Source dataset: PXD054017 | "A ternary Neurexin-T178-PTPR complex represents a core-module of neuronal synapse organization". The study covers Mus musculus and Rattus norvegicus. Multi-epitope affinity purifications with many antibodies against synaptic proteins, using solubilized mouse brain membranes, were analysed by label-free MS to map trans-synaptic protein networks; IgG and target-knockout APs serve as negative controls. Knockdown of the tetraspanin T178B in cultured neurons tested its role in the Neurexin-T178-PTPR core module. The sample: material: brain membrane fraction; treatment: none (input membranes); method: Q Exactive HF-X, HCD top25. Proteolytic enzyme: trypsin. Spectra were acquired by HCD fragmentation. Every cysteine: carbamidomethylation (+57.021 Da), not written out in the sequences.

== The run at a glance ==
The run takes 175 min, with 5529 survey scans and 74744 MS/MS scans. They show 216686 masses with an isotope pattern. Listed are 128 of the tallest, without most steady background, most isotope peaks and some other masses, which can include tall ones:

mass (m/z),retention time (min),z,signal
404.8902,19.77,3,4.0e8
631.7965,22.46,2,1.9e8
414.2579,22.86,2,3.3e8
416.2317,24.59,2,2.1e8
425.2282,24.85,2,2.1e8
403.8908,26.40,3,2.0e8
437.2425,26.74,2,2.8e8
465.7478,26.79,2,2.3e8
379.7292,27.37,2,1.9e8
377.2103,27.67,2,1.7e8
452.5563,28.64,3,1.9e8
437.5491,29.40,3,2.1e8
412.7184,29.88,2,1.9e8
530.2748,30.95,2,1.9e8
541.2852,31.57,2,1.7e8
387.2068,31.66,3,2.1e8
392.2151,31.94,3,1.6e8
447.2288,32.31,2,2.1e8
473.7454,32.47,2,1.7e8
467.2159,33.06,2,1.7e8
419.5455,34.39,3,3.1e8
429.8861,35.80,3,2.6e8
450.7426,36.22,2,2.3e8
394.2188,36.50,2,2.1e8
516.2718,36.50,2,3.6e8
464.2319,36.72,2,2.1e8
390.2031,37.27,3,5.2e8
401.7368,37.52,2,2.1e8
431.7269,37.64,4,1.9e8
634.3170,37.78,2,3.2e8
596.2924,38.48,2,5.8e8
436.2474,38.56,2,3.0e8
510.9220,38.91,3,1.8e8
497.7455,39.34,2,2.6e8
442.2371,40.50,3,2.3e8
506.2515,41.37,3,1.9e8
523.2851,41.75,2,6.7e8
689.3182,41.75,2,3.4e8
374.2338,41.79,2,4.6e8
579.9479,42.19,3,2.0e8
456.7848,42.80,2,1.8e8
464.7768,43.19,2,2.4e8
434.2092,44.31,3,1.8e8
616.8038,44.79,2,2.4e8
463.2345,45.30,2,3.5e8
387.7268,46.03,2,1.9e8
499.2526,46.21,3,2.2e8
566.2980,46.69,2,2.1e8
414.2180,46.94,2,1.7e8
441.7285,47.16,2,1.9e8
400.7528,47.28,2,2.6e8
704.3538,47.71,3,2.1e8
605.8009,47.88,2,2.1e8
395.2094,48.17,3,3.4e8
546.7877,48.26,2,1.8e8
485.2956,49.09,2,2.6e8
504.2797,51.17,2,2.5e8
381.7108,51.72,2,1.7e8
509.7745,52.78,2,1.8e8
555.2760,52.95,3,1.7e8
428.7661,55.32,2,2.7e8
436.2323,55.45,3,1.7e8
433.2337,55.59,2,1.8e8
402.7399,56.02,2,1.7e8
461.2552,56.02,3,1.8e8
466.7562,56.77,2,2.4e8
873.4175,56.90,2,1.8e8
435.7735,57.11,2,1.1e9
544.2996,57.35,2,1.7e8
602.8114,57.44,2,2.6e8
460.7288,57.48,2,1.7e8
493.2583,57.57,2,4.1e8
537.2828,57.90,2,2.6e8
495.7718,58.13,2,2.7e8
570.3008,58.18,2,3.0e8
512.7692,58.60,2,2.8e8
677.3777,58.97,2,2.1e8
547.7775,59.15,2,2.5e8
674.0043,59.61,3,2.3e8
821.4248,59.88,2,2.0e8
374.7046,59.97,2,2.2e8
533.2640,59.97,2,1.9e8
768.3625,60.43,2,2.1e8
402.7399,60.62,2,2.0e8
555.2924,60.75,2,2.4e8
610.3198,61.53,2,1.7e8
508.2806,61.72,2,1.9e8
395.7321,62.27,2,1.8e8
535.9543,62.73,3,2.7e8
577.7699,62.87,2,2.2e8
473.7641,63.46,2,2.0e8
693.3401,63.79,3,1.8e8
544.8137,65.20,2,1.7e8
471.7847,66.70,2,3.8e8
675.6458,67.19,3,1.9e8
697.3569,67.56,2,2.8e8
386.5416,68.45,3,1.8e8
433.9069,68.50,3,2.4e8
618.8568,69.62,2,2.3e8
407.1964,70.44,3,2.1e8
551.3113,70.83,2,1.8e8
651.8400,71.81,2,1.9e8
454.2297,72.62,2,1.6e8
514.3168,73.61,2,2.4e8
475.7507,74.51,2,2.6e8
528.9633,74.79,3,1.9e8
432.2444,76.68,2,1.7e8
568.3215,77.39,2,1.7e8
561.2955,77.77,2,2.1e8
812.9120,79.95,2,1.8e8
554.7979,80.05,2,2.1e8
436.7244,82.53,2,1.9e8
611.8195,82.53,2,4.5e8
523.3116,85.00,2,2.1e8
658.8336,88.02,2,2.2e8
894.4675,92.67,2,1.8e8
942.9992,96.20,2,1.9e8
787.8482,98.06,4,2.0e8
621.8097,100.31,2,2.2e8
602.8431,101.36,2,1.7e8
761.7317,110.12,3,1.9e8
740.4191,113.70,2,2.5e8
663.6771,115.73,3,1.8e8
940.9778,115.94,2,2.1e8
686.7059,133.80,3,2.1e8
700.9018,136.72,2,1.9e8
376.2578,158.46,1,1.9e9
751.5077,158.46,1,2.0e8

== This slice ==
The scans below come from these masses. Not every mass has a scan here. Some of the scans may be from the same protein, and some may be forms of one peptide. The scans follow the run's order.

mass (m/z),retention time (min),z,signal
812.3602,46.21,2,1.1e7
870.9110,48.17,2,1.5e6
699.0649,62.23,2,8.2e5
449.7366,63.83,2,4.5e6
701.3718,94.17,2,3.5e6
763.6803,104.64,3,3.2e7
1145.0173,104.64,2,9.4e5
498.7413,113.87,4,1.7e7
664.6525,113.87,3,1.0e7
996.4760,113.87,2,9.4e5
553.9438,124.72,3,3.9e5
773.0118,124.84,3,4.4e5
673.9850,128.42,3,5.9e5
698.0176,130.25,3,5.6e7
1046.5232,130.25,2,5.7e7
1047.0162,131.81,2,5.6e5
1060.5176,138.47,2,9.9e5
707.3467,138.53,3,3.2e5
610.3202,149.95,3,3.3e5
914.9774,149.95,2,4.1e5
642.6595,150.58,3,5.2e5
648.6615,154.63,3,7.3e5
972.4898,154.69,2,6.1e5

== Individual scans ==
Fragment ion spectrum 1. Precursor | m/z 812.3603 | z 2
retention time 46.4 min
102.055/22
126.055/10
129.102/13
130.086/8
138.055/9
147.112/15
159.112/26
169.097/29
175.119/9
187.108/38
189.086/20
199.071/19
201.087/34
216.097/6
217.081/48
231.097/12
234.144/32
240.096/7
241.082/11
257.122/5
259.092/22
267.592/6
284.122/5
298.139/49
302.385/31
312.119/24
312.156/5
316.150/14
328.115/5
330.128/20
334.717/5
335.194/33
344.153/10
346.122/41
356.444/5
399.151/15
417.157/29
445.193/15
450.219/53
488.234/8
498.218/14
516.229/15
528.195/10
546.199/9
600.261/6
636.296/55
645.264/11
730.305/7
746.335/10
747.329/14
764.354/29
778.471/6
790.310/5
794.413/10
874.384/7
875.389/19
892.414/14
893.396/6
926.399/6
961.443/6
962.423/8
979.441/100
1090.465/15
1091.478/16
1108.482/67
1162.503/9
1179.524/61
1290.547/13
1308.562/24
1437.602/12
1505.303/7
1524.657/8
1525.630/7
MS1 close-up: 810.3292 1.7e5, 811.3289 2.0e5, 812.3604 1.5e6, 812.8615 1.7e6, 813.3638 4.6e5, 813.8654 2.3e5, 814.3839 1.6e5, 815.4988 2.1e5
Fragment annotation: 147.112 [y1 +K], 234.144 [y2 +S], 335.194 [y3 +T], 450.219 [y4 +D], 636.296 [y5 +W], 764.354 [y6 +Q], 892.414 [y7 +Q], 979.441 [y8 +S], 1108.482 [y9 +E], 1179.524 [y10 +A], 1308.562 [y11 +E], 1437.602 [y12 +E], 1524.657 [y13 +S], 187.108 [b2 +VS], 316.150 [b3 +E], 445.193 [b4 +E], 516.229 [b5 +A], 645.264 [b6 +E], 129.102 [y1-H2O], 130.086 [y1-NH3], 746.335 [y6-H2O], 747.329 [y6-NH3], 875.389 [y7-NH3], 961.443 [y8-H2O], 962.423 [y8-NH3], 1090.465 [y9-H2O], 1162.503 [y10-NH3], 1290.547 [y11-H2O], 169.097 [b2-H2O], 298.139 [b3-H2O], 498.218 [b5-H2O], 159.112 [a2], 488.234 [a5], 189.086 [int. TS], 199.071 [int. SE-H2O], 201.087 [int. EA], 216.097 [int. SQ], 217.081 [int. SE], 231.097 [int. EE-CO], 241.082 [int. EE-H2O], 257.122 [int. QQ], 259.092 [int. EE], 312.119 [int. EEA-H2O], 328.115 [int. SEE-H2O], 330.128 [int. EEA], 344.153 [int. SQQ], 346.122 [int. SEE], 417.157 [int. SEEA], 102.055 [imm E], 1091.478 [y9-H2O M+1]
Peptide call: VSEEAESQQWDTSK (confidence 99%)

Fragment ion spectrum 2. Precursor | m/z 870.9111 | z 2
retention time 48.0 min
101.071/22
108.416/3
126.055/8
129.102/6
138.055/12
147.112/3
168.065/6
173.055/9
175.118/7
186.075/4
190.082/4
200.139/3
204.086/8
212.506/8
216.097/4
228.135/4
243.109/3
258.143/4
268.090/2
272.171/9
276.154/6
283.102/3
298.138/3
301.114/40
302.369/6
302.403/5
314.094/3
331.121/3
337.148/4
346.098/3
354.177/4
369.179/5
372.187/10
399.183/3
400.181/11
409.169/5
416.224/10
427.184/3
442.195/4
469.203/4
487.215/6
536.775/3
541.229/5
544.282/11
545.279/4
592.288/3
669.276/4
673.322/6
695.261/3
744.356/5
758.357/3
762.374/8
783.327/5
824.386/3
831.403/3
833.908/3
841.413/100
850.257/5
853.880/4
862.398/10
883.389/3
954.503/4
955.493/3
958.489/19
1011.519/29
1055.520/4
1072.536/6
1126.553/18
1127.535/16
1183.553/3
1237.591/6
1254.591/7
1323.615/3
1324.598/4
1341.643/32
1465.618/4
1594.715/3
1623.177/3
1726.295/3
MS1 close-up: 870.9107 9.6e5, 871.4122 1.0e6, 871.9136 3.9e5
Fragment annotation: 175.118 [y1 +R], 272.171 [y2 +P], 416.224 [y4 +GS], 544.282 [y5 +Q], 673.322 [y6 +E], 744.356 [y7 +A], 841.413 [y8 +P], 954.503 [y9 +L], 1011.519 [y10 +G], 1126.553 [y11 +N[Deamidated]], 1254.591 [y12 +Q], 1341.643 [y13 +S], 173.055 [b2 +GD], 301.114 [b3 +Q], 400.181 [b4 +V], 487.215 [b5 +S], 824.386 [y8-NH3], 1323.615 [y13-H2O], 1324.598 [y13-NH3], 283.102 [b3-H2O], 469.203 [b5-H2O], 372.187 [a4], 862.398 [precursor-NH3²⁺], 200.139 [int. QV-CO], 216.097 [int. SQ], 228.135 [int. QV], 298.138 [int. PAE], 331.121 [int. SQN[Deamidated]], 101.071 [imm Q], 545.279 [y5 M+1], 955.493 [y9 M+1]
Peptide call: GDQVSQN[Deamidated]GLPAEQGSPR (confidence 90%)

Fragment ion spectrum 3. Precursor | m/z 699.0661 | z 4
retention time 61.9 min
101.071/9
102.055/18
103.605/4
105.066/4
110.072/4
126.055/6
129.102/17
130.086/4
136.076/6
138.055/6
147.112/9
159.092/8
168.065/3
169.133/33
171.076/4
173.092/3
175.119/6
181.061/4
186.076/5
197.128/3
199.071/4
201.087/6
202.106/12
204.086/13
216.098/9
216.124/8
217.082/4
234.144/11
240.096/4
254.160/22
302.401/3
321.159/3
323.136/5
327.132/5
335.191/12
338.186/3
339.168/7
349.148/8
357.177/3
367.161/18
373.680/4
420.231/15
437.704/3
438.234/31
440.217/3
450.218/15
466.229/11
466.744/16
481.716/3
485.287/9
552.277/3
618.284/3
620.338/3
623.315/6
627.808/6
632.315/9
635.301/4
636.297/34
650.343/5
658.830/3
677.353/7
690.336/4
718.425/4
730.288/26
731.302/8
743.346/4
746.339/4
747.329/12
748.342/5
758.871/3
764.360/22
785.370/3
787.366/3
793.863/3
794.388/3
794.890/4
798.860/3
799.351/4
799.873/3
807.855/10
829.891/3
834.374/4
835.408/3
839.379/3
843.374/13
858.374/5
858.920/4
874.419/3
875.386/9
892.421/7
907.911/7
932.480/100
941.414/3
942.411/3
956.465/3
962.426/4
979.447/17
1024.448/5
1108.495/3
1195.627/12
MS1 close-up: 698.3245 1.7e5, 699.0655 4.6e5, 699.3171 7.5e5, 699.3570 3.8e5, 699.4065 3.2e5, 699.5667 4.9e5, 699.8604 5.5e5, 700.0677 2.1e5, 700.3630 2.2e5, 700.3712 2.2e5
Fragment annotation: no assignments
Peptide call: no reliable match

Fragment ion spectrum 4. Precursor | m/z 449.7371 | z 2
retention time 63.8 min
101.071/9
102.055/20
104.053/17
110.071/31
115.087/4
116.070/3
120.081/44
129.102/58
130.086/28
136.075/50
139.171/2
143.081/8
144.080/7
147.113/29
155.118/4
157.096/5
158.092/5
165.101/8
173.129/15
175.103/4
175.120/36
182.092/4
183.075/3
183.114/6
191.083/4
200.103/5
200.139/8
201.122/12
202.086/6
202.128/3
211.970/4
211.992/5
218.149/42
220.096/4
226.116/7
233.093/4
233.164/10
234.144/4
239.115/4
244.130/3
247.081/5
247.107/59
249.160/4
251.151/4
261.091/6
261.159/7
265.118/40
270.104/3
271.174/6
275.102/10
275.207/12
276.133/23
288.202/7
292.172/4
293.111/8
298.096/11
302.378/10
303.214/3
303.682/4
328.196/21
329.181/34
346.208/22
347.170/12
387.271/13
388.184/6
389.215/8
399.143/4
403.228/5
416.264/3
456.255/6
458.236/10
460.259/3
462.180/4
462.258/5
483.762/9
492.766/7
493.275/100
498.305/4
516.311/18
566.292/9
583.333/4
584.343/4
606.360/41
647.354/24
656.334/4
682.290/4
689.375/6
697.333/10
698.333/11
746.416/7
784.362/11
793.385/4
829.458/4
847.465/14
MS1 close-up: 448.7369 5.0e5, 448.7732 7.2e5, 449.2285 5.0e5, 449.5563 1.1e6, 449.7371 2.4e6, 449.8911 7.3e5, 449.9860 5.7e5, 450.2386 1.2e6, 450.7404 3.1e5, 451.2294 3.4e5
Fragment annotation: 147.113 [y1 +K], 218.149 [y2 +A], 346.208 [y3 +Q], 493.275 [y4 +F], 606.360 [y5 +L], 303.682 [y5²⁺], 293.111 [b2 +EY], 129.102 [y1-H2O], 130.086 [y1-NH3], 200.139 [y2-H2O], 201.122 [y2-NH3], 328.196 [y3-H2O], 329.181 [y3-NH3], 275.102 [b2-H2O], 388.184 [b3-H2O], 102.055 [a1], 265.118 [a2], 200.103 [int. QA], 233.164 [int. LF-CO], 261.159 [int. LF], 276.133 [int. FQ], 347.170 [int. FQA], 389.215 [int. LFQ], 460.259 [int. LFQA], 101.071 [imm Q], 120.081 [imm F], 136.075 [imm Y], 202.128 [y2-NH3 M+1]
Peptide call: EYLFQAK (confidence 90%)

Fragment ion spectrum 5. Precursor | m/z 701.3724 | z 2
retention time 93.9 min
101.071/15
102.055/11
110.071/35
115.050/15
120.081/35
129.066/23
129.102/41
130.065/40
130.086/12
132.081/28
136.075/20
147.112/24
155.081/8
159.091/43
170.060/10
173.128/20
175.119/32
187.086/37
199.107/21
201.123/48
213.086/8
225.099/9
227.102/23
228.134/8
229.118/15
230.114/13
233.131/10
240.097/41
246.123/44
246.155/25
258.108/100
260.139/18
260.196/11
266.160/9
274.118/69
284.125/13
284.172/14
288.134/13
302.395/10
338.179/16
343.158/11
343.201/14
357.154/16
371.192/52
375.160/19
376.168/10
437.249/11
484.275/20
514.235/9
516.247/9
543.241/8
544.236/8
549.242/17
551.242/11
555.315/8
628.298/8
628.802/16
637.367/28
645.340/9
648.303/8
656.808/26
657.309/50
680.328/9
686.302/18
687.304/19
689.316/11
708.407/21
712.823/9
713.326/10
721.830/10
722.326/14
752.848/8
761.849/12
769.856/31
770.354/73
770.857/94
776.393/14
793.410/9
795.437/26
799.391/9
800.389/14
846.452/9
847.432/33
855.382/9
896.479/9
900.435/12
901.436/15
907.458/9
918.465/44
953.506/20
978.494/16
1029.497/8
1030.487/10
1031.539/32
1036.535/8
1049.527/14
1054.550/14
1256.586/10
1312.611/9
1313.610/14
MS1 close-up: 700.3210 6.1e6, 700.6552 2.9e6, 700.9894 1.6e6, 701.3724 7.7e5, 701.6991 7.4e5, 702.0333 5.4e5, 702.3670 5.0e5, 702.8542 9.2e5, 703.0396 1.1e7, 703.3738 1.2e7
Fragment annotation: 147.112 [y1 +K], 284.172 [y2 +H], 776.393 [y6], 847.432 [y7 +A], 918.465 [y8 +A], 1031.539 [y9 +L], 258.108 [b2 +[Formyl]-TQ], 371.192 [b3 +I], 484.275 [b4 +L], 555.315 [b5 +A], 129.102 [y1-H2O], 130.086 [y1-NH3], 266.160 [y2-H2O], 901.436 [y8-NH3], 240.097 [b2-H2O], 102.055 [a1], 230.114 [a2], 343.201 [a3], 101.071 [imm Q], 110.071 [imm H], 136.075 [imm Y]
Peptide call: [Formyl]-TQILAASYELHK (confidence 85%)

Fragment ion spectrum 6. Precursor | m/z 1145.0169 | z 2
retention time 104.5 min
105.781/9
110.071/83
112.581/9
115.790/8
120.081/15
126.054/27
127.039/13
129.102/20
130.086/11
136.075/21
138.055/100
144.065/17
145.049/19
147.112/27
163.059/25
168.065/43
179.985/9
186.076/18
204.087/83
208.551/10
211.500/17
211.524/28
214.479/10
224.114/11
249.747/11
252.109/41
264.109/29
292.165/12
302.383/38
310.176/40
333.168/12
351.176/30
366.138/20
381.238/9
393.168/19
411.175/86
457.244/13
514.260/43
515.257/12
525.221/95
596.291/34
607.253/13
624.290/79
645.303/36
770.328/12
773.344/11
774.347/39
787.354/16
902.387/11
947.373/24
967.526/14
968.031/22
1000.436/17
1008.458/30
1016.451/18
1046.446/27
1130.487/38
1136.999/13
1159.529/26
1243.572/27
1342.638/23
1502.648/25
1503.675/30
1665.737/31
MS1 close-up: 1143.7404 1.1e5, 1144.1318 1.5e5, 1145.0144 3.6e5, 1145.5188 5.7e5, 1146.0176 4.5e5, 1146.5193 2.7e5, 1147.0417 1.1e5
Fragment annotation: 147.112 [y1 +K], 310.176 [y2 +Y], 457.244 [y3 +F], 514.260 [y4 +G], 645.303 [y5 +M], 774.347 [y6 +E], 902.387 [y7 +Q], 1016.451 [y8 +N], 1130.487 [y9 +N], 1243.572 [y10 +I], 1342.638 [y11 +V], 1502.648 [y12 +C], 1665.737 [y13 +Y], 1008.458 [y16²⁺ +HNV], 411.175 [b3 +SWH], 525.221 [b4 +N], 624.290 [b5 +V], 787.354 [b6 +Y], 947.373 [b7 +C], 1046.446 [b8 +V], 1159.529 [b9 +I], 129.102 [y1-H2O], 130.086 [y1-NH3], 292.165 [y2-H2O], 393.168 [b3-H2O], 607.253 [b5-NH3], 770.328 [b6-NH3], 596.291 [a5], 224.114 [int. HN-CO], 252.109 [int. HN], 351.176 [int. HNV], 110.071 [imm H], 120.081 [imm F], 136.075 [imm Y], 515.257 [y4 M+1], 1503.675 [y12 M+1]
Peptide call: SWHNVYCVINNQEMGFYK (confidence 99%)

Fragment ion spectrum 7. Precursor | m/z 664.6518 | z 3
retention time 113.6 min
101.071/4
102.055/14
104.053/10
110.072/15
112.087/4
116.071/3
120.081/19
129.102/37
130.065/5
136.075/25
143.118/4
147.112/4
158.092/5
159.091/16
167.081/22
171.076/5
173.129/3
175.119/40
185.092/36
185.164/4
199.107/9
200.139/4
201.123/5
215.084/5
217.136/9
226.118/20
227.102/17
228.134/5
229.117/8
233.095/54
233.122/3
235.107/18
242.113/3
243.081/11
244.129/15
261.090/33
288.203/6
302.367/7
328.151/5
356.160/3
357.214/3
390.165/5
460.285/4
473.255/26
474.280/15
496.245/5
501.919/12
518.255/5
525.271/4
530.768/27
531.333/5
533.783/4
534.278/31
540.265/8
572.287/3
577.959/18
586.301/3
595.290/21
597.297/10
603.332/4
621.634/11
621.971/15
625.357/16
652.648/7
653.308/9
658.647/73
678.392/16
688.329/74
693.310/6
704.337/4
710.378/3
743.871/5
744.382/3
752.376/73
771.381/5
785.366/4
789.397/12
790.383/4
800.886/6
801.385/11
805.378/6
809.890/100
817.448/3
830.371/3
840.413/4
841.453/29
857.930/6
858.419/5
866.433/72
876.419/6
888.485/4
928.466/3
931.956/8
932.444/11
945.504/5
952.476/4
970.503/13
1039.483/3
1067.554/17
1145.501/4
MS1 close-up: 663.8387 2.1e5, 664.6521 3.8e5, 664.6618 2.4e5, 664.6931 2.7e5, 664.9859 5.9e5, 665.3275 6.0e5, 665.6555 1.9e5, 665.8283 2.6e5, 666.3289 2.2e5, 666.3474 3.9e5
Fragment annotation: 175.119 [y1 +R], 288.203 [y2 +L], 474.280 [y3 +W], 789.397 [y5 +WE], 945.504 [y6 +R], 473.255 [y6²⁺], 530.768 [y7²⁺ +D], 595.290 [y8²⁺ +E], 688.329 [y9²⁺ +W], 752.376 [y10²⁺ +K], 809.890 [y11²⁺ +D], 540.265 [y11³⁺], 866.433 [y12²⁺ +I], 577.959 [y12³⁺], 931.956 [y13²⁺ +M], 621.634 [y13³⁺], 261.090 [b2 +EM], 158.092 [y1-NH3], 586.301 [y4-NH3], 800.886 [y11-H2O²⁺], 801.385 [y11-NH3²⁺], 243.081 [b2-H2O], 356.160 [b3-H2O], 785.366 [b6-H2O], 102.055 [a1], 233.095 [a2], 658.647 [precursor-H2O³⁺], 201.123 [int. ID-CO], 229.117 [int. ID], 244.129 [int. DK], 357.214 [int. IDK], 104.053 [imm M], 112.087 [imm R-NH3], 159.091 [imm W], 621.971 [y13³⁺ M+1], 932.444 [y13²⁺ M+1]
Peptide call: EMIDKWEDRWEWLR (confidence 99%)

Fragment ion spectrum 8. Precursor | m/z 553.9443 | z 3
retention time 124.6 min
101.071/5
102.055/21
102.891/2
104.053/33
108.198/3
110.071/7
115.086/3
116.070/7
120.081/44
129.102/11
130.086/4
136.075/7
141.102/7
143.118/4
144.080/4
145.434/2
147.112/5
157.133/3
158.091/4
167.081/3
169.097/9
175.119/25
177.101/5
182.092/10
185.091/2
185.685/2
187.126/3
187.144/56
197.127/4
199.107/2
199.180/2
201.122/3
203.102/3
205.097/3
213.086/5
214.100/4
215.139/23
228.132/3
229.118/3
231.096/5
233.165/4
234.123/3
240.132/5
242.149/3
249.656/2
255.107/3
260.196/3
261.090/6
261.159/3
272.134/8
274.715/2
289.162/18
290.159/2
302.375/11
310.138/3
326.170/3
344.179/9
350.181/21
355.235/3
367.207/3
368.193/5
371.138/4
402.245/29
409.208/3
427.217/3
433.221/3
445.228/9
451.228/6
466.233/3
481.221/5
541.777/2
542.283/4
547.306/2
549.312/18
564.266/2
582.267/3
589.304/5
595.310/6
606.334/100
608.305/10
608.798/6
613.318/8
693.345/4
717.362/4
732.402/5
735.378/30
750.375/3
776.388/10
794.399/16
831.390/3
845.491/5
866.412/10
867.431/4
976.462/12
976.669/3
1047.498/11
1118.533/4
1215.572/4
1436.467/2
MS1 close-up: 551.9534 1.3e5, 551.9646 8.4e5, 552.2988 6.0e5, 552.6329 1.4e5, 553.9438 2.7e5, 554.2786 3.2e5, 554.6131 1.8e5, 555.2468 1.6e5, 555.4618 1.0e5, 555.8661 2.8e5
Fragment annotation: no assignments
Peptide call: no reliable match

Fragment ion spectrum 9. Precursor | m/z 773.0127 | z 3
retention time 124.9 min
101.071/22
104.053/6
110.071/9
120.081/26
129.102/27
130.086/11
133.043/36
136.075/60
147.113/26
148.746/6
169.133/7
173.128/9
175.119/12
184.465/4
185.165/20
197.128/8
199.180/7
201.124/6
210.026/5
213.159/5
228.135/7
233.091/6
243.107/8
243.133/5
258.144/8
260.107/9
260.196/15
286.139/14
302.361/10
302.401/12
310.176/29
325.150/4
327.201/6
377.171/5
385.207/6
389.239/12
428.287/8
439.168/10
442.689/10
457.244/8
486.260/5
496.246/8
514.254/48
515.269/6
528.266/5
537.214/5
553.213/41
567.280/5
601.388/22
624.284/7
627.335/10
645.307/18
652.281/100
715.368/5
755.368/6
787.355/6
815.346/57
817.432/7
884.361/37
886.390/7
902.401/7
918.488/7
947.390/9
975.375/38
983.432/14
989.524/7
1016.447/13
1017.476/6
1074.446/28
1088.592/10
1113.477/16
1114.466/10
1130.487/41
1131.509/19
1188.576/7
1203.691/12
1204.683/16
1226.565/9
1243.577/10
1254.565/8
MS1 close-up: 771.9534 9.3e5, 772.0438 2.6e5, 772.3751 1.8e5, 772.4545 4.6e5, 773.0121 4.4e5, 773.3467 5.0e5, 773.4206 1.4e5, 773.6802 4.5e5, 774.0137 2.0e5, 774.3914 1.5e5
Against scan 6, the neutral mass is about 28.00 Da heavier. Recurring here: scan 6's y1, y2, y3, y5, y7, y8, y9 and y10. Shifted by that mass: scan 6's b3 to 439.168, b4 to 553.213, b5 to 652.281, b6 to 815.346, b7 to 975.375.
Fragment annotation: 147.113 [y1 +K], 310.176 [y2 +Y], 457.244 [y3 +F], 645.307 [y5 +MG], 902.401 [y7 +QE], 1016.447 [y8 +N], 1130.487 [y9 +N], 1243.577 [y10 +I], 439.168 [b3 +[Formyl]-SWH], 553.213 [b4 +N], 652.281 [b5 +V], 815.346 [b6 +Y], 975.375 [b7 +C], 1074.446 [b8 +V], 129.102 [y1-H2O], 130.086 [y1-NH3], 1113.477 [y9-NH3], 1226.565 [y10-NH3], 624.284 [a5], 787.355 [a6], 947.390 [a7], 185.165 [int. VI-CO], 213.159 [int. VI], 228.135 [int. IN], 243.107 [int. NQ], 260.107 [int. CV], 327.201 [int. VIN], 537.214 [int. NVYC], 101.071 [imm Q], 104.053 [imm M], 110.071 [imm H], 120.081 [imm F], 133.043 [imm C(cam)], 136.075 [imm Y], 1114.466 [y9-NH3 M+1], 1131.509 [y9 M+1]
Peptide call: [Formyl]-SWHNVYCVINNQEMGFYK (confidence 75%) or S[Formyl]WHNVYCVINNQEMGFYK (confidence 15%)

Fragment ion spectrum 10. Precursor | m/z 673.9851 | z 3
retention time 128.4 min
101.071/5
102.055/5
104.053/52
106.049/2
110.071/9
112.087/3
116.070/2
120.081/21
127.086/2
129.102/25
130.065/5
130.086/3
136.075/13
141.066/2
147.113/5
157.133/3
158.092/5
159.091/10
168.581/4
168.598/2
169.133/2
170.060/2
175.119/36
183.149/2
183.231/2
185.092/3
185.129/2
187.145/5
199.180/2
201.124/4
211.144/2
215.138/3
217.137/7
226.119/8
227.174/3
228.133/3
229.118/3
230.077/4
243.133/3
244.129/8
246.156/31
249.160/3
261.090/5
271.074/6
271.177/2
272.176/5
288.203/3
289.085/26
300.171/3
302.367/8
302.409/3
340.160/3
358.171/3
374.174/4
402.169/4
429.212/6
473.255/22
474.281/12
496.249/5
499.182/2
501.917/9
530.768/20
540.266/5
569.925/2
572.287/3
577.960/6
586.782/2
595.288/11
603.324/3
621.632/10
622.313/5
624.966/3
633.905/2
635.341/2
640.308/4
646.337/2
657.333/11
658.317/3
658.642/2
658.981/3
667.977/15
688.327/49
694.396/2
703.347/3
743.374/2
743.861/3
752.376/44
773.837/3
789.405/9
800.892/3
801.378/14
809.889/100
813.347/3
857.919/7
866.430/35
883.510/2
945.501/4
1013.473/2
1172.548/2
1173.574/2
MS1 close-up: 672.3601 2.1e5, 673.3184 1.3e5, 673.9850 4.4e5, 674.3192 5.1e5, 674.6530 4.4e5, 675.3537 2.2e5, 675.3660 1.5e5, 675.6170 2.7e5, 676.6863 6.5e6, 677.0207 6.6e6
Compared with scan 7, the neutral mass is about 28.00 Da heavier. Recurring here: scan 7's y8²⁺, y9²⁺, y10²⁺, y11²⁺, y11³⁺, y12²⁺, y12³⁺ and y13³⁺. Moved by the same mass: that scan's b2 to 289.085.
Fragment annotation: 175.119 [y1 +R], 288.203 [y2 +L], 474.281 [y3 +W], 603.324 [y4 +E], 789.405 [y5 +W], 945.501 [y6 +R], 473.255 [y6²⁺], 530.768 [y7²⁺ +D], 595.288 [y8²⁺ +E], 688.327 [y9²⁺ +W], 752.376 [y10²⁺ +K], 809.889 [y11²⁺ +D], 540.266 [y11³⁺], 866.430 [y12²⁺ +I], 577.960 [y12³⁺], 621.632 [y13³⁺ +M], 289.085 [b2 +[Formyl]-EM], 402.169 [b3 +I], 773.837 [b11²⁺], 158.092 [y1-NH3], 271.177 [y2-NH3], 1172.548 [y8-NH3], 586.782 [y8-NH3²⁺], 743.374 [y10-H2O²⁺], 743.861 [y10-NH3²⁺], 800.892 [y11-H2O²⁺], 801.378 [y11-NH3²⁺], 857.919 [y12-NH3²⁺], 271.074 [b2-H2O], 499.182 [b4-H2O], 261.090 [a2], 374.174 [a3], 667.977 [precursor-H2O³⁺], 201.124 [int. ID-CO], 229.118 [int. ID], 244.129 [int. DK], 272.176 [int. WL-CO], 300.171 [int. WL], 429.212 [int. EWL], 658.317 [int. RWEW], 102.055 [imm E], 104.053 [imm M], 112.087 [imm R-NH3], 159.091 [imm W]
Peptide call: [Formyl]-EMIDKWEDRWEWLR (confidence 80%)

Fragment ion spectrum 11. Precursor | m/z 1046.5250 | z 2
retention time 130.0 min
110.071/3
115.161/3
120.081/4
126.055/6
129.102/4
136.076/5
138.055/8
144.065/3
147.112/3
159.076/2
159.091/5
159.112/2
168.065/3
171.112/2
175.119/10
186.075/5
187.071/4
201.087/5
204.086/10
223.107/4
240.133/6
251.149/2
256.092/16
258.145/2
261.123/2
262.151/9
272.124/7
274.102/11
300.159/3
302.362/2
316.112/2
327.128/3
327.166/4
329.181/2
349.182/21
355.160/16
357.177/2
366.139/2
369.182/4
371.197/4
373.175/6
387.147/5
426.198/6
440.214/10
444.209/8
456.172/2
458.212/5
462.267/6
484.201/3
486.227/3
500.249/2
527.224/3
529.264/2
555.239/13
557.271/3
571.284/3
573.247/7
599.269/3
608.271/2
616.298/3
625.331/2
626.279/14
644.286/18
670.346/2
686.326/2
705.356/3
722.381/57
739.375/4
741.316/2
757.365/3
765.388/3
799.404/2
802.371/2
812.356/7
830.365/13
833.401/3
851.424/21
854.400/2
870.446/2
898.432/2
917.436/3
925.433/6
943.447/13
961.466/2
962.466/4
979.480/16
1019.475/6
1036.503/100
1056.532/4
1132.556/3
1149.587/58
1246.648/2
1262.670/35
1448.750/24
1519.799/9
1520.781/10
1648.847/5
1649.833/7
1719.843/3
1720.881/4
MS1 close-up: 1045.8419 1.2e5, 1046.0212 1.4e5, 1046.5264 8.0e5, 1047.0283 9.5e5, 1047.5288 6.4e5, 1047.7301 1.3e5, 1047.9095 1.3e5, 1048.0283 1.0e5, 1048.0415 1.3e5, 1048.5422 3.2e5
Fragment annotation: 175.119 [y1 +R], 262.151 [y2 +S], 349.182 [y3 +S], 462.267 [y4 +L], 625.331 [y5 +Y], 722.381 [y6 +P], 851.424 [y7 +E], 979.480 [y8 +Q], 1036.503 [y9 +G], 1149.587 [y10 +L], 1262.670 [y11 +L], 1448.750 [y12 +W], 1519.799 [y13 +A], 187.071 [b2 +DA], 274.102 [b3 +S], 373.175 [b4 +V], 444.209 [b5 +A], 573.247 [b6 +E], 644.286 [b7 +A], 830.365 [b8 +W], 943.447 [b9 +L], 1056.532 [b10 +L], 705.356 [y6-NH3], 961.466 [y8-H2O], 1019.475 [y9-NH3], 1132.556 [y10-NH3], 256.092 [b3-H2O], 355.160 [b4-H2O], 426.198 [b5-H2O], 555.239 [b6-H2O], 626.279 [b7-H2O], 812.356 [b8-H2O], 925.433 [b9-H2O], 159.076 [a2], 616.298 [a7], 802.371 [a8], 171.112 [int. VA], 201.087 [int. AE], 240.133 [int. ASV-H2O], 258.145 [int. ASV], 261.123 [int. PY], 272.124 [int. AEA], 300.159 [int. VAE], 329.181 [int. ASVA], 371.197 [int. VAEA], 500.249 [int. EAWL], 136.076 [imm Y], 159.091 [imm W], 1520.781 [y13 M+1]
Peptide call: DASVAEAWLLGQEPYLSSR (confidence 99%)

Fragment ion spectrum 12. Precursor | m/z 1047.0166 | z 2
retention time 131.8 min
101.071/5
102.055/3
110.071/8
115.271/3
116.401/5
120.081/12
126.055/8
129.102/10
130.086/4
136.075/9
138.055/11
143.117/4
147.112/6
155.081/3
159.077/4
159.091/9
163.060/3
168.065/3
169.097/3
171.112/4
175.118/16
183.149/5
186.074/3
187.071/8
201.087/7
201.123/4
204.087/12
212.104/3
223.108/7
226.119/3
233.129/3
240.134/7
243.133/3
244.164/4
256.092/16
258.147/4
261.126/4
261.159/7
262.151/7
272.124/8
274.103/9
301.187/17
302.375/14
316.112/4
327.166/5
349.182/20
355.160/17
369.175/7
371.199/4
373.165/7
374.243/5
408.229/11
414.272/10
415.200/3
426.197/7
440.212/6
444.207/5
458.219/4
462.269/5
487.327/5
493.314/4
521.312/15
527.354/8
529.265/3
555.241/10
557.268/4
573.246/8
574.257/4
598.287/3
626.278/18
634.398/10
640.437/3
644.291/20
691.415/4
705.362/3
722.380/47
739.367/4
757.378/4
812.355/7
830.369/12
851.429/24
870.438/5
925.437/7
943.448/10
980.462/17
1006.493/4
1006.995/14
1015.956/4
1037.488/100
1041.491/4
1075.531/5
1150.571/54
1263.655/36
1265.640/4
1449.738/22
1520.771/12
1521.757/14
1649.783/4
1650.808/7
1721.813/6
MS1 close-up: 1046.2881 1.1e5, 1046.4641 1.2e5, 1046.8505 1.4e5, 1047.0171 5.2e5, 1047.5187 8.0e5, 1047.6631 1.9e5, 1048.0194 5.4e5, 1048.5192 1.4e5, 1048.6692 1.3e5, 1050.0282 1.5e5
Compared with scan 11, the neutral mass is about 0.98 Da heavier. The peaks in common include that scan's b8, b9, y1, y2, y3, y4, y6 and y7. Moved by the same mass: scan 11's y8 to 980.462, y9 to 1037.488, y10 to 1150.571, y11 to 1263.655, y12 to 1449.738.
Fragment annotation: 175.118 [y1 +R], 262.151 [y2 +S], 349.182 [y3 +S], 462.269 [y4 +L], 722.380 [y6 +PY], 851.429 [y7 +E], 980.462 [y8 +Q[Deamidated]], 1037.488 [y9 +G], 1150.571 [y10 +L], 1263.655 [y11 +L], 1449.738 [y12 +W], 1520.771 [y13 +A], 187.071 [b2 +DA], 274.103 [b3 +S], 373.165 [b4 +V], 444.207 [b5 +A], 573.246 [b6 +E], 644.291 [b7 +A], 830.369 [b8 +W], 943.448 [b9 +L], 705.362 [y6-NH3], 256.092 [b3-H2O], 355.160 [b4-H2O], 426.197 [b5-H2O], 555.241 [b6-H2O], 626.278 [b7-H2O], 812.355 [b8-H2O], 925.437 [b9-H2O], 159.077 [a2], 143.117 [int. VA-CO], 171.112 [int. VA], 201.087 [int. AE], 201.123 [int. LS], 233.129 [int. PY-CO], 240.134 [int. ASV-H2O], 258.147 [int. ASV], 261.126 [int. PY], 272.124 [int. AEA], 316.112 [int. GQ[Deamidated]E], 102.055 [imm E], 136.075 [imm Y], 159.091 [imm W], 574.257 [b6 M+1], 1521.757 [y13 M+1]
Peptide call: DASVAEAWLLGQ[Deamidated]EPYLSSR (confidence 99%)

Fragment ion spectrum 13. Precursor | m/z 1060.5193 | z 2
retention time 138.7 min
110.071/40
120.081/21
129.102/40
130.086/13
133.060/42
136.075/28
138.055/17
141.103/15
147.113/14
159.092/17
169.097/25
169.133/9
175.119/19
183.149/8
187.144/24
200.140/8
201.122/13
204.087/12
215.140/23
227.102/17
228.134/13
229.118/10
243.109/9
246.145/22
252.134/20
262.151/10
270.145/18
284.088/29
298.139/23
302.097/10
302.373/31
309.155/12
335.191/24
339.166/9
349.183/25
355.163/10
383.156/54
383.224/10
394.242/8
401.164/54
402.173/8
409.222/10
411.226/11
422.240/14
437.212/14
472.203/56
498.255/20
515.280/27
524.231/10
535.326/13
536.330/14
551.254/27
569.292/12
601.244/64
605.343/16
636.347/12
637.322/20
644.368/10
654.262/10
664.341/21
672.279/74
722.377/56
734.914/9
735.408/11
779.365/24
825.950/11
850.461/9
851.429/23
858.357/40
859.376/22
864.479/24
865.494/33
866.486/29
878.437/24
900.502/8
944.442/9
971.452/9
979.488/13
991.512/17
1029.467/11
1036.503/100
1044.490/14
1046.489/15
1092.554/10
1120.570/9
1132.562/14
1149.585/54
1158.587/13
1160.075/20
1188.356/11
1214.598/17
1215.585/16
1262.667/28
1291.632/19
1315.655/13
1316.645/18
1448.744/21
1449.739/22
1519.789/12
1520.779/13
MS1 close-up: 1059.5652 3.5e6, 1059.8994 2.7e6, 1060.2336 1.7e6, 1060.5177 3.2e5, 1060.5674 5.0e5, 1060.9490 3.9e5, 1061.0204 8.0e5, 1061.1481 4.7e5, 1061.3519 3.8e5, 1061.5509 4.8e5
Against scan 11, this peptide measures about 27.99 Da heavier. Recurring here: scan 11's y6, y7, y8, y9, y10, y11, y12 and y13. Shifted by that mass: scan 11's b3 to 302.097, b4 to 401.164, b5 to 472.203, b6 to 601.244, b7 to 672.279.
Fragment annotation: 175.119 [y1 +R], 262.151 [y2 +S], 349.183 [y3 +S], 722.377 [y6 +PYL], 851.429 [y7 +E], 979.488 [y8 +Q], 1036.503 [y9 +G], 1149.585 [y10 +L], 1262.667 [y11 +L], 1448.744 [y12 +W], 1519.789 [y13 +A], 302.097 [b3 +[Formyl]-DAS], 401.164 [b4 +V], 472.203 [b5 +A], 601.244 [b6 +E], 672.279 [b7 +A], 858.357 [b8 +W], 971.452 [b9 +L], 1132.562 [y10-NH3], 284.088 [b3-H2O], 383.156 [b4-H2O], 654.262 [b7-H2O], 355.163 [int. QEP], 136.075 [imm Y], 159.092 [imm W], 402.173 [b4 M+1], 1449.739 [y12 M+1], 1520.779 [y13 M+1]
Peptide call: [Formyl]-DASVAEAWLLGQEPYLSSR (confidence 90%)

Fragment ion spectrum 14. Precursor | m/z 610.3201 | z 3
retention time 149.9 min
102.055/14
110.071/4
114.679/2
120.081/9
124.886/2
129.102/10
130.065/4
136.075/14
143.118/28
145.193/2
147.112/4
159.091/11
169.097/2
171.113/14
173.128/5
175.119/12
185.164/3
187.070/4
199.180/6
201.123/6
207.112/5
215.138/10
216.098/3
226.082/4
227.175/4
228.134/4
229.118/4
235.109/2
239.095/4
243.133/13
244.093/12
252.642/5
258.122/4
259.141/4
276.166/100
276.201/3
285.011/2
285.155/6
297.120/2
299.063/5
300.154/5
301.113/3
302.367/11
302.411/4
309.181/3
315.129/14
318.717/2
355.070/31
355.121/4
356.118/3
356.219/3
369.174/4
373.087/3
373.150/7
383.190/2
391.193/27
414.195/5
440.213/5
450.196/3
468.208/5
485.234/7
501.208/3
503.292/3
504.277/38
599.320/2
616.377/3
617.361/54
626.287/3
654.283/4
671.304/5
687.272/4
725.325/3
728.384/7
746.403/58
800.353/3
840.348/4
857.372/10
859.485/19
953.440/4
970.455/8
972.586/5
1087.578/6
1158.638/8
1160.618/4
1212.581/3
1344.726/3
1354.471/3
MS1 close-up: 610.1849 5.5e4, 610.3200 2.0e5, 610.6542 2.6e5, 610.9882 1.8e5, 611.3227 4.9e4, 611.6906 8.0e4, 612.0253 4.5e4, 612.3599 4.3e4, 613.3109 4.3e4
Fragment annotation: 175.119 [y1 +R], 276.166 [y2 +T], 391.193 [y3 +D], 504.277 [y4 +I], 252.642 [y4²⁺], 617.361 [y5 +L], 309.181 [y5²⁺], 746.403 [y6 +E], 859.485 [y7 +L], 1158.638 [y10 +ADL], 1344.726 [y11 +W], 171.113 [b2 +GL], 285.155 [b3 +N], 414.195 [b4 +E], 485.234 [b5 +A], 671.304 [b6 +W], 857.372 [b8 +AD], 970.455 [b9 +L], 1212.581 [b11 +LE], 259.141 [y2-NH3], 728.384 [y6-H2O], 468.208 [b5-NH3], 654.283 [b6-NH3], 725.325 [b7-NH3], 840.348 [b8-NH3], 953.440 [b9-NH3], 143.118 [a2], 187.070 [int. AD], 199.180 [int. LL-CO], 201.123 [int. DL-CO], 215.138 [int. LE-CO], 216.098 [int. NE-CO], 226.082 [int. NE-H2O], 227.175 [int. LL], 228.134 [int. LN], 229.118 [int. DL], 243.133 [int. LE], 244.093 [int. NE], 258.122 [int. AW], 297.120 [int. NEA-H2O], 300.154 [int. ADL], 315.129 [int. NEA], 356.219 [int. LLE], 373.150 [int. WAD], 501.208 [int. NEAW], 102.055 [imm E], 159.091 [imm W]
Peptide call: GLNEAWADLLELIDTR (confidence 99%)

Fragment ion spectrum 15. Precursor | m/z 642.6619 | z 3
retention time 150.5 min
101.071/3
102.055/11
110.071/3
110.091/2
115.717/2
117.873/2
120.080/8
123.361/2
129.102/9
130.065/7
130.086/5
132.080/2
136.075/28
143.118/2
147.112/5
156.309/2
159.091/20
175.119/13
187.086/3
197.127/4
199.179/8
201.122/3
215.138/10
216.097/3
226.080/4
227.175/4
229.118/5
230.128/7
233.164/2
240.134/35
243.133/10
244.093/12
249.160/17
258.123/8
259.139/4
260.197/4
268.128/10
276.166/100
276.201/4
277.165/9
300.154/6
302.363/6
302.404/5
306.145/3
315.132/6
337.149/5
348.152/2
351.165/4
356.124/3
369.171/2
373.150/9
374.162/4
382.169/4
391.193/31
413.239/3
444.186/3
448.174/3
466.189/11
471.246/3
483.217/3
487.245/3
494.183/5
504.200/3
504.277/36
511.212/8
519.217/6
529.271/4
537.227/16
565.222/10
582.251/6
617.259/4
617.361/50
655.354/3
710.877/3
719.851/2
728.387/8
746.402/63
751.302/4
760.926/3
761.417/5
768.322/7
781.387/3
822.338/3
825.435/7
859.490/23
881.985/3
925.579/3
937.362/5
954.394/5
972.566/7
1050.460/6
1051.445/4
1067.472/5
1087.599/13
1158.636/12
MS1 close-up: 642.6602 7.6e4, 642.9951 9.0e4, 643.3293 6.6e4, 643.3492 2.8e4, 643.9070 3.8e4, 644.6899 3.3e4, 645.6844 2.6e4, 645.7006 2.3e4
Against scan 14, this peptide measures about 97.03 Da heavier. Recurring here: that scan's y1, y2, y3, y4, y5, y6, y7 and y10. Shifted by that mass: scan 14's b4 to 511.212 (b5 here), b5 to 582.251 (b6 here), b6 to 768.322 (b7 here), b8 to 954.394 (b9 here), b9 to 1067.472 (b10 here).
Fragment annotation: 175.119 [y1 +R], 276.166 [y2 +T], 391.193 [y3 +D], 504.277 [y4 +I], 617.361 [y5 +L], 746.402 [y6 +E], 859.490 [y7 +L], 972.566 [y8 +L], 1087.599 [y9 +D], 1158.636 [y10 +A], 268.128 [b3 +D[Dehydrated]GL], 382.169 [b4 +N], 511.212 [b5 +E], 582.251 [b6 +A], 768.322 [b7 +W], 954.394 [b9 +AD], 1067.472 [b10 +L], 259.139 [y2-NH3], 374.162 [y3-NH3], 487.245 [y4-NH3], 728.387 [y6-H2O], 494.183 [b5-NH3], 565.222 [b6-NH3], 751.302 [b7-NH3], 822.338 [b8-NH3], 937.362 [b9-NH3], 1050.460 [b10-NH3], 240.134 [a3], 483.217 [a5], 199.179 [int. LL-CO], 201.122 [int. DL-CO], 215.138 [int. LE-CO], 216.097 [int. NE-CO], 226.080 [int. NE-H2O], 227.175 [int. LL], 229.118 [int. DL], 230.128 [int. AW-CO], 243.133 [int. LE], 244.093 [int. NE], 258.123 [int. AW], 300.154 [int. ADL], 315.132 [int. NEA], 373.150 [int. WAD], 413.239 [int. ADLL], 444.186 [int. AWAD], 471.246 [int. DLLE], 102.055 [imm E], 159.091 [imm W], 277.165 [y2 M+1]
Peptide call: D[Dehydrated]GLNEAWADLLELIDTR (confidence 75%) or DGLNE[Dehydrated]AWADLLELIDTR (confidence 10%)

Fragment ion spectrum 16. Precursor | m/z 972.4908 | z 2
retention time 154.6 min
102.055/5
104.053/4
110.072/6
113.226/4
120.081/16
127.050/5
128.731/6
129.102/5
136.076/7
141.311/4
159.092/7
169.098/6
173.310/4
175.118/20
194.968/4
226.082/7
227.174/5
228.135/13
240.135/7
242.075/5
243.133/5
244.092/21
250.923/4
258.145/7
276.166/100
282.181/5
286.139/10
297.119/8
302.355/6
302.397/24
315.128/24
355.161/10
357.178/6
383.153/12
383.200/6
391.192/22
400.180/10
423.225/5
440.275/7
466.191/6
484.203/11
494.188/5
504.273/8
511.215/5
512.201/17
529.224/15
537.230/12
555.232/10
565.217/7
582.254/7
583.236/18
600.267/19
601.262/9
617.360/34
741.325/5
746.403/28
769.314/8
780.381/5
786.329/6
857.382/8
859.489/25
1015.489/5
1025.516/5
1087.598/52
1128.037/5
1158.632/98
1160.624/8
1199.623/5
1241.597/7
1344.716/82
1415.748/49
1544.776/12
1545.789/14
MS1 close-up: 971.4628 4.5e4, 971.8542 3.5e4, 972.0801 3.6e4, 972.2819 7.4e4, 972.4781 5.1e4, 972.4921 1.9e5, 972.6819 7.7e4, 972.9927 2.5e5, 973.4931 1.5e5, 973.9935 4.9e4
Compared with scan 14, the neutral mass is about 115.03 Da heavier. The peaks in common include scan 14's y2, y3, y4, y5, y6, y7, y10 and y11. Moved by the same mass: scan 14's b2 to 286.139 (b3 here), b3 to 400.180 (b4 here), b4 to 529.224 (b5 here), b5 to 600.267 (b6 here).
Fragment annotation: 175.118 [y1 +R], 276.166 [y2 +T], 391.192 [y3 +D], 504.273 [y4 +I], 617.360 [y5 +L], 746.403 [y6 +E], 859.489 [y7 +L], 1087.598 [y9 +DL], 1158.632 [y10 +A], 1344.716 [y11 +W], 1415.748 [y12 +A], 1544.776 [y13 +E], 286.139 [b3 +DGL], 400.180 [b4 +N], 529.224 [b5 +E], 600.267 [b6 +A], 857.382 [b8 +WA], 383.153 [b4-NH3], 511.215 [b5-H2O], 512.201 [b5-NH3], 582.254 [b6-H2O], 583.236 [b6-NH3], 769.314 [b7-NH3], 258.145 [a3], 226.082 [int. NE-H2O], 227.174 [int. LL], 228.135 [int. LN], 243.133 [int. LE], 244.092 [int. NE], 297.119 [int. NEA-H2O], 315.128 [int. NEA], 357.178 [int. LNE], 102.055 [imm E], 159.092 [imm W], 601.262 [b6 M+1], 1545.789 [y13 M+1]
Peptide call: DGLNEAWADLLELIDTR (confidence 99%)

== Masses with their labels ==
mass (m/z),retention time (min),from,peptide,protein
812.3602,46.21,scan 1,VSEEAESQQWDTSK,Sptbn1
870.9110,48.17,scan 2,GDQVSQN[Deamidated]GLPAEQGSPR,Sptbn1
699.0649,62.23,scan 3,no label,-
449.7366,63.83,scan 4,EYLFQAK,Sptbn1 (or a close relative)
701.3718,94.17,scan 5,[Formyl]-TQILAASYELHK,Sptbn1
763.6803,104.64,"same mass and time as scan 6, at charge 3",SWHNVYCVINNQEMGFYK,Sptbn1
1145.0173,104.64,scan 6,SWHNVYCVINNQEMGFYK,Sptbn1
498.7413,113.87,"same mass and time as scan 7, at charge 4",EMIDKWEDRWEWLR,Sptbn1
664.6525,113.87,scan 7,EMIDKWEDRWEWLR,Sptbn1
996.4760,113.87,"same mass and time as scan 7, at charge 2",EMIDKWEDRWEWLR,Sptbn1
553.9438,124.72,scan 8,no label,-
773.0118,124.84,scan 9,[Formyl]-SWHNVYCVINNQEMGFYK (site uncertain),Sptbn1
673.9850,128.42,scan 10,[Formyl]-EMIDKWEDRWEWLR (uncertain),"Sptbn1, if the peptide is right"
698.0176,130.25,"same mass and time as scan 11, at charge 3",DASVAEAWLLGQEPYLSSR,Sptbn1
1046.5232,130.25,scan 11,DASVAEAWLLGQEPYLSSR,Sptbn1
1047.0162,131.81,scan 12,DASVAEAWLLGQ[Deamidated]EPYLSSR,Sptbn1
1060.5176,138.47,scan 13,[Formyl]-DASVAEAWLLGQEPYLSSR,Sptbn1
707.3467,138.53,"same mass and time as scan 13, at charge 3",[Formyl]-DASVAEAWLLGQEPYLSSR,Sptbn1
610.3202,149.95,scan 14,GLNEAWADLLELIDTR,Sptbn1
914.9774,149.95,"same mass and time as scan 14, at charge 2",GLNEAWADLLELIDTR,Sptbn1
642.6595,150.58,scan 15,D[Dehydrated]GLNEAWADLLELIDTR (site uncertain),Sptbn1
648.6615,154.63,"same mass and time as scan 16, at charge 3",DGLNEAWADLLELIDTR,Sptbn1
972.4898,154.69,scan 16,DGLNEAWADLLELIDTR,Sptbn1

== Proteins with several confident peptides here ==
- Scans 1, 2, 4, 5, 6, 7, 9, 11, 12, 13, 14, 15 and 16: 9 peptides of Spectrin beta chain, non-erythrocytic 1 (Sptbn1, Q62261). These scans cover residues 1781-1809, 2001-2014, 2025-2043, 2109-2139, 2220-2237 and 2283-2289 of its 2363 residues. 1 of the peptides could also come from a close relative. Scan 10 may belong here too.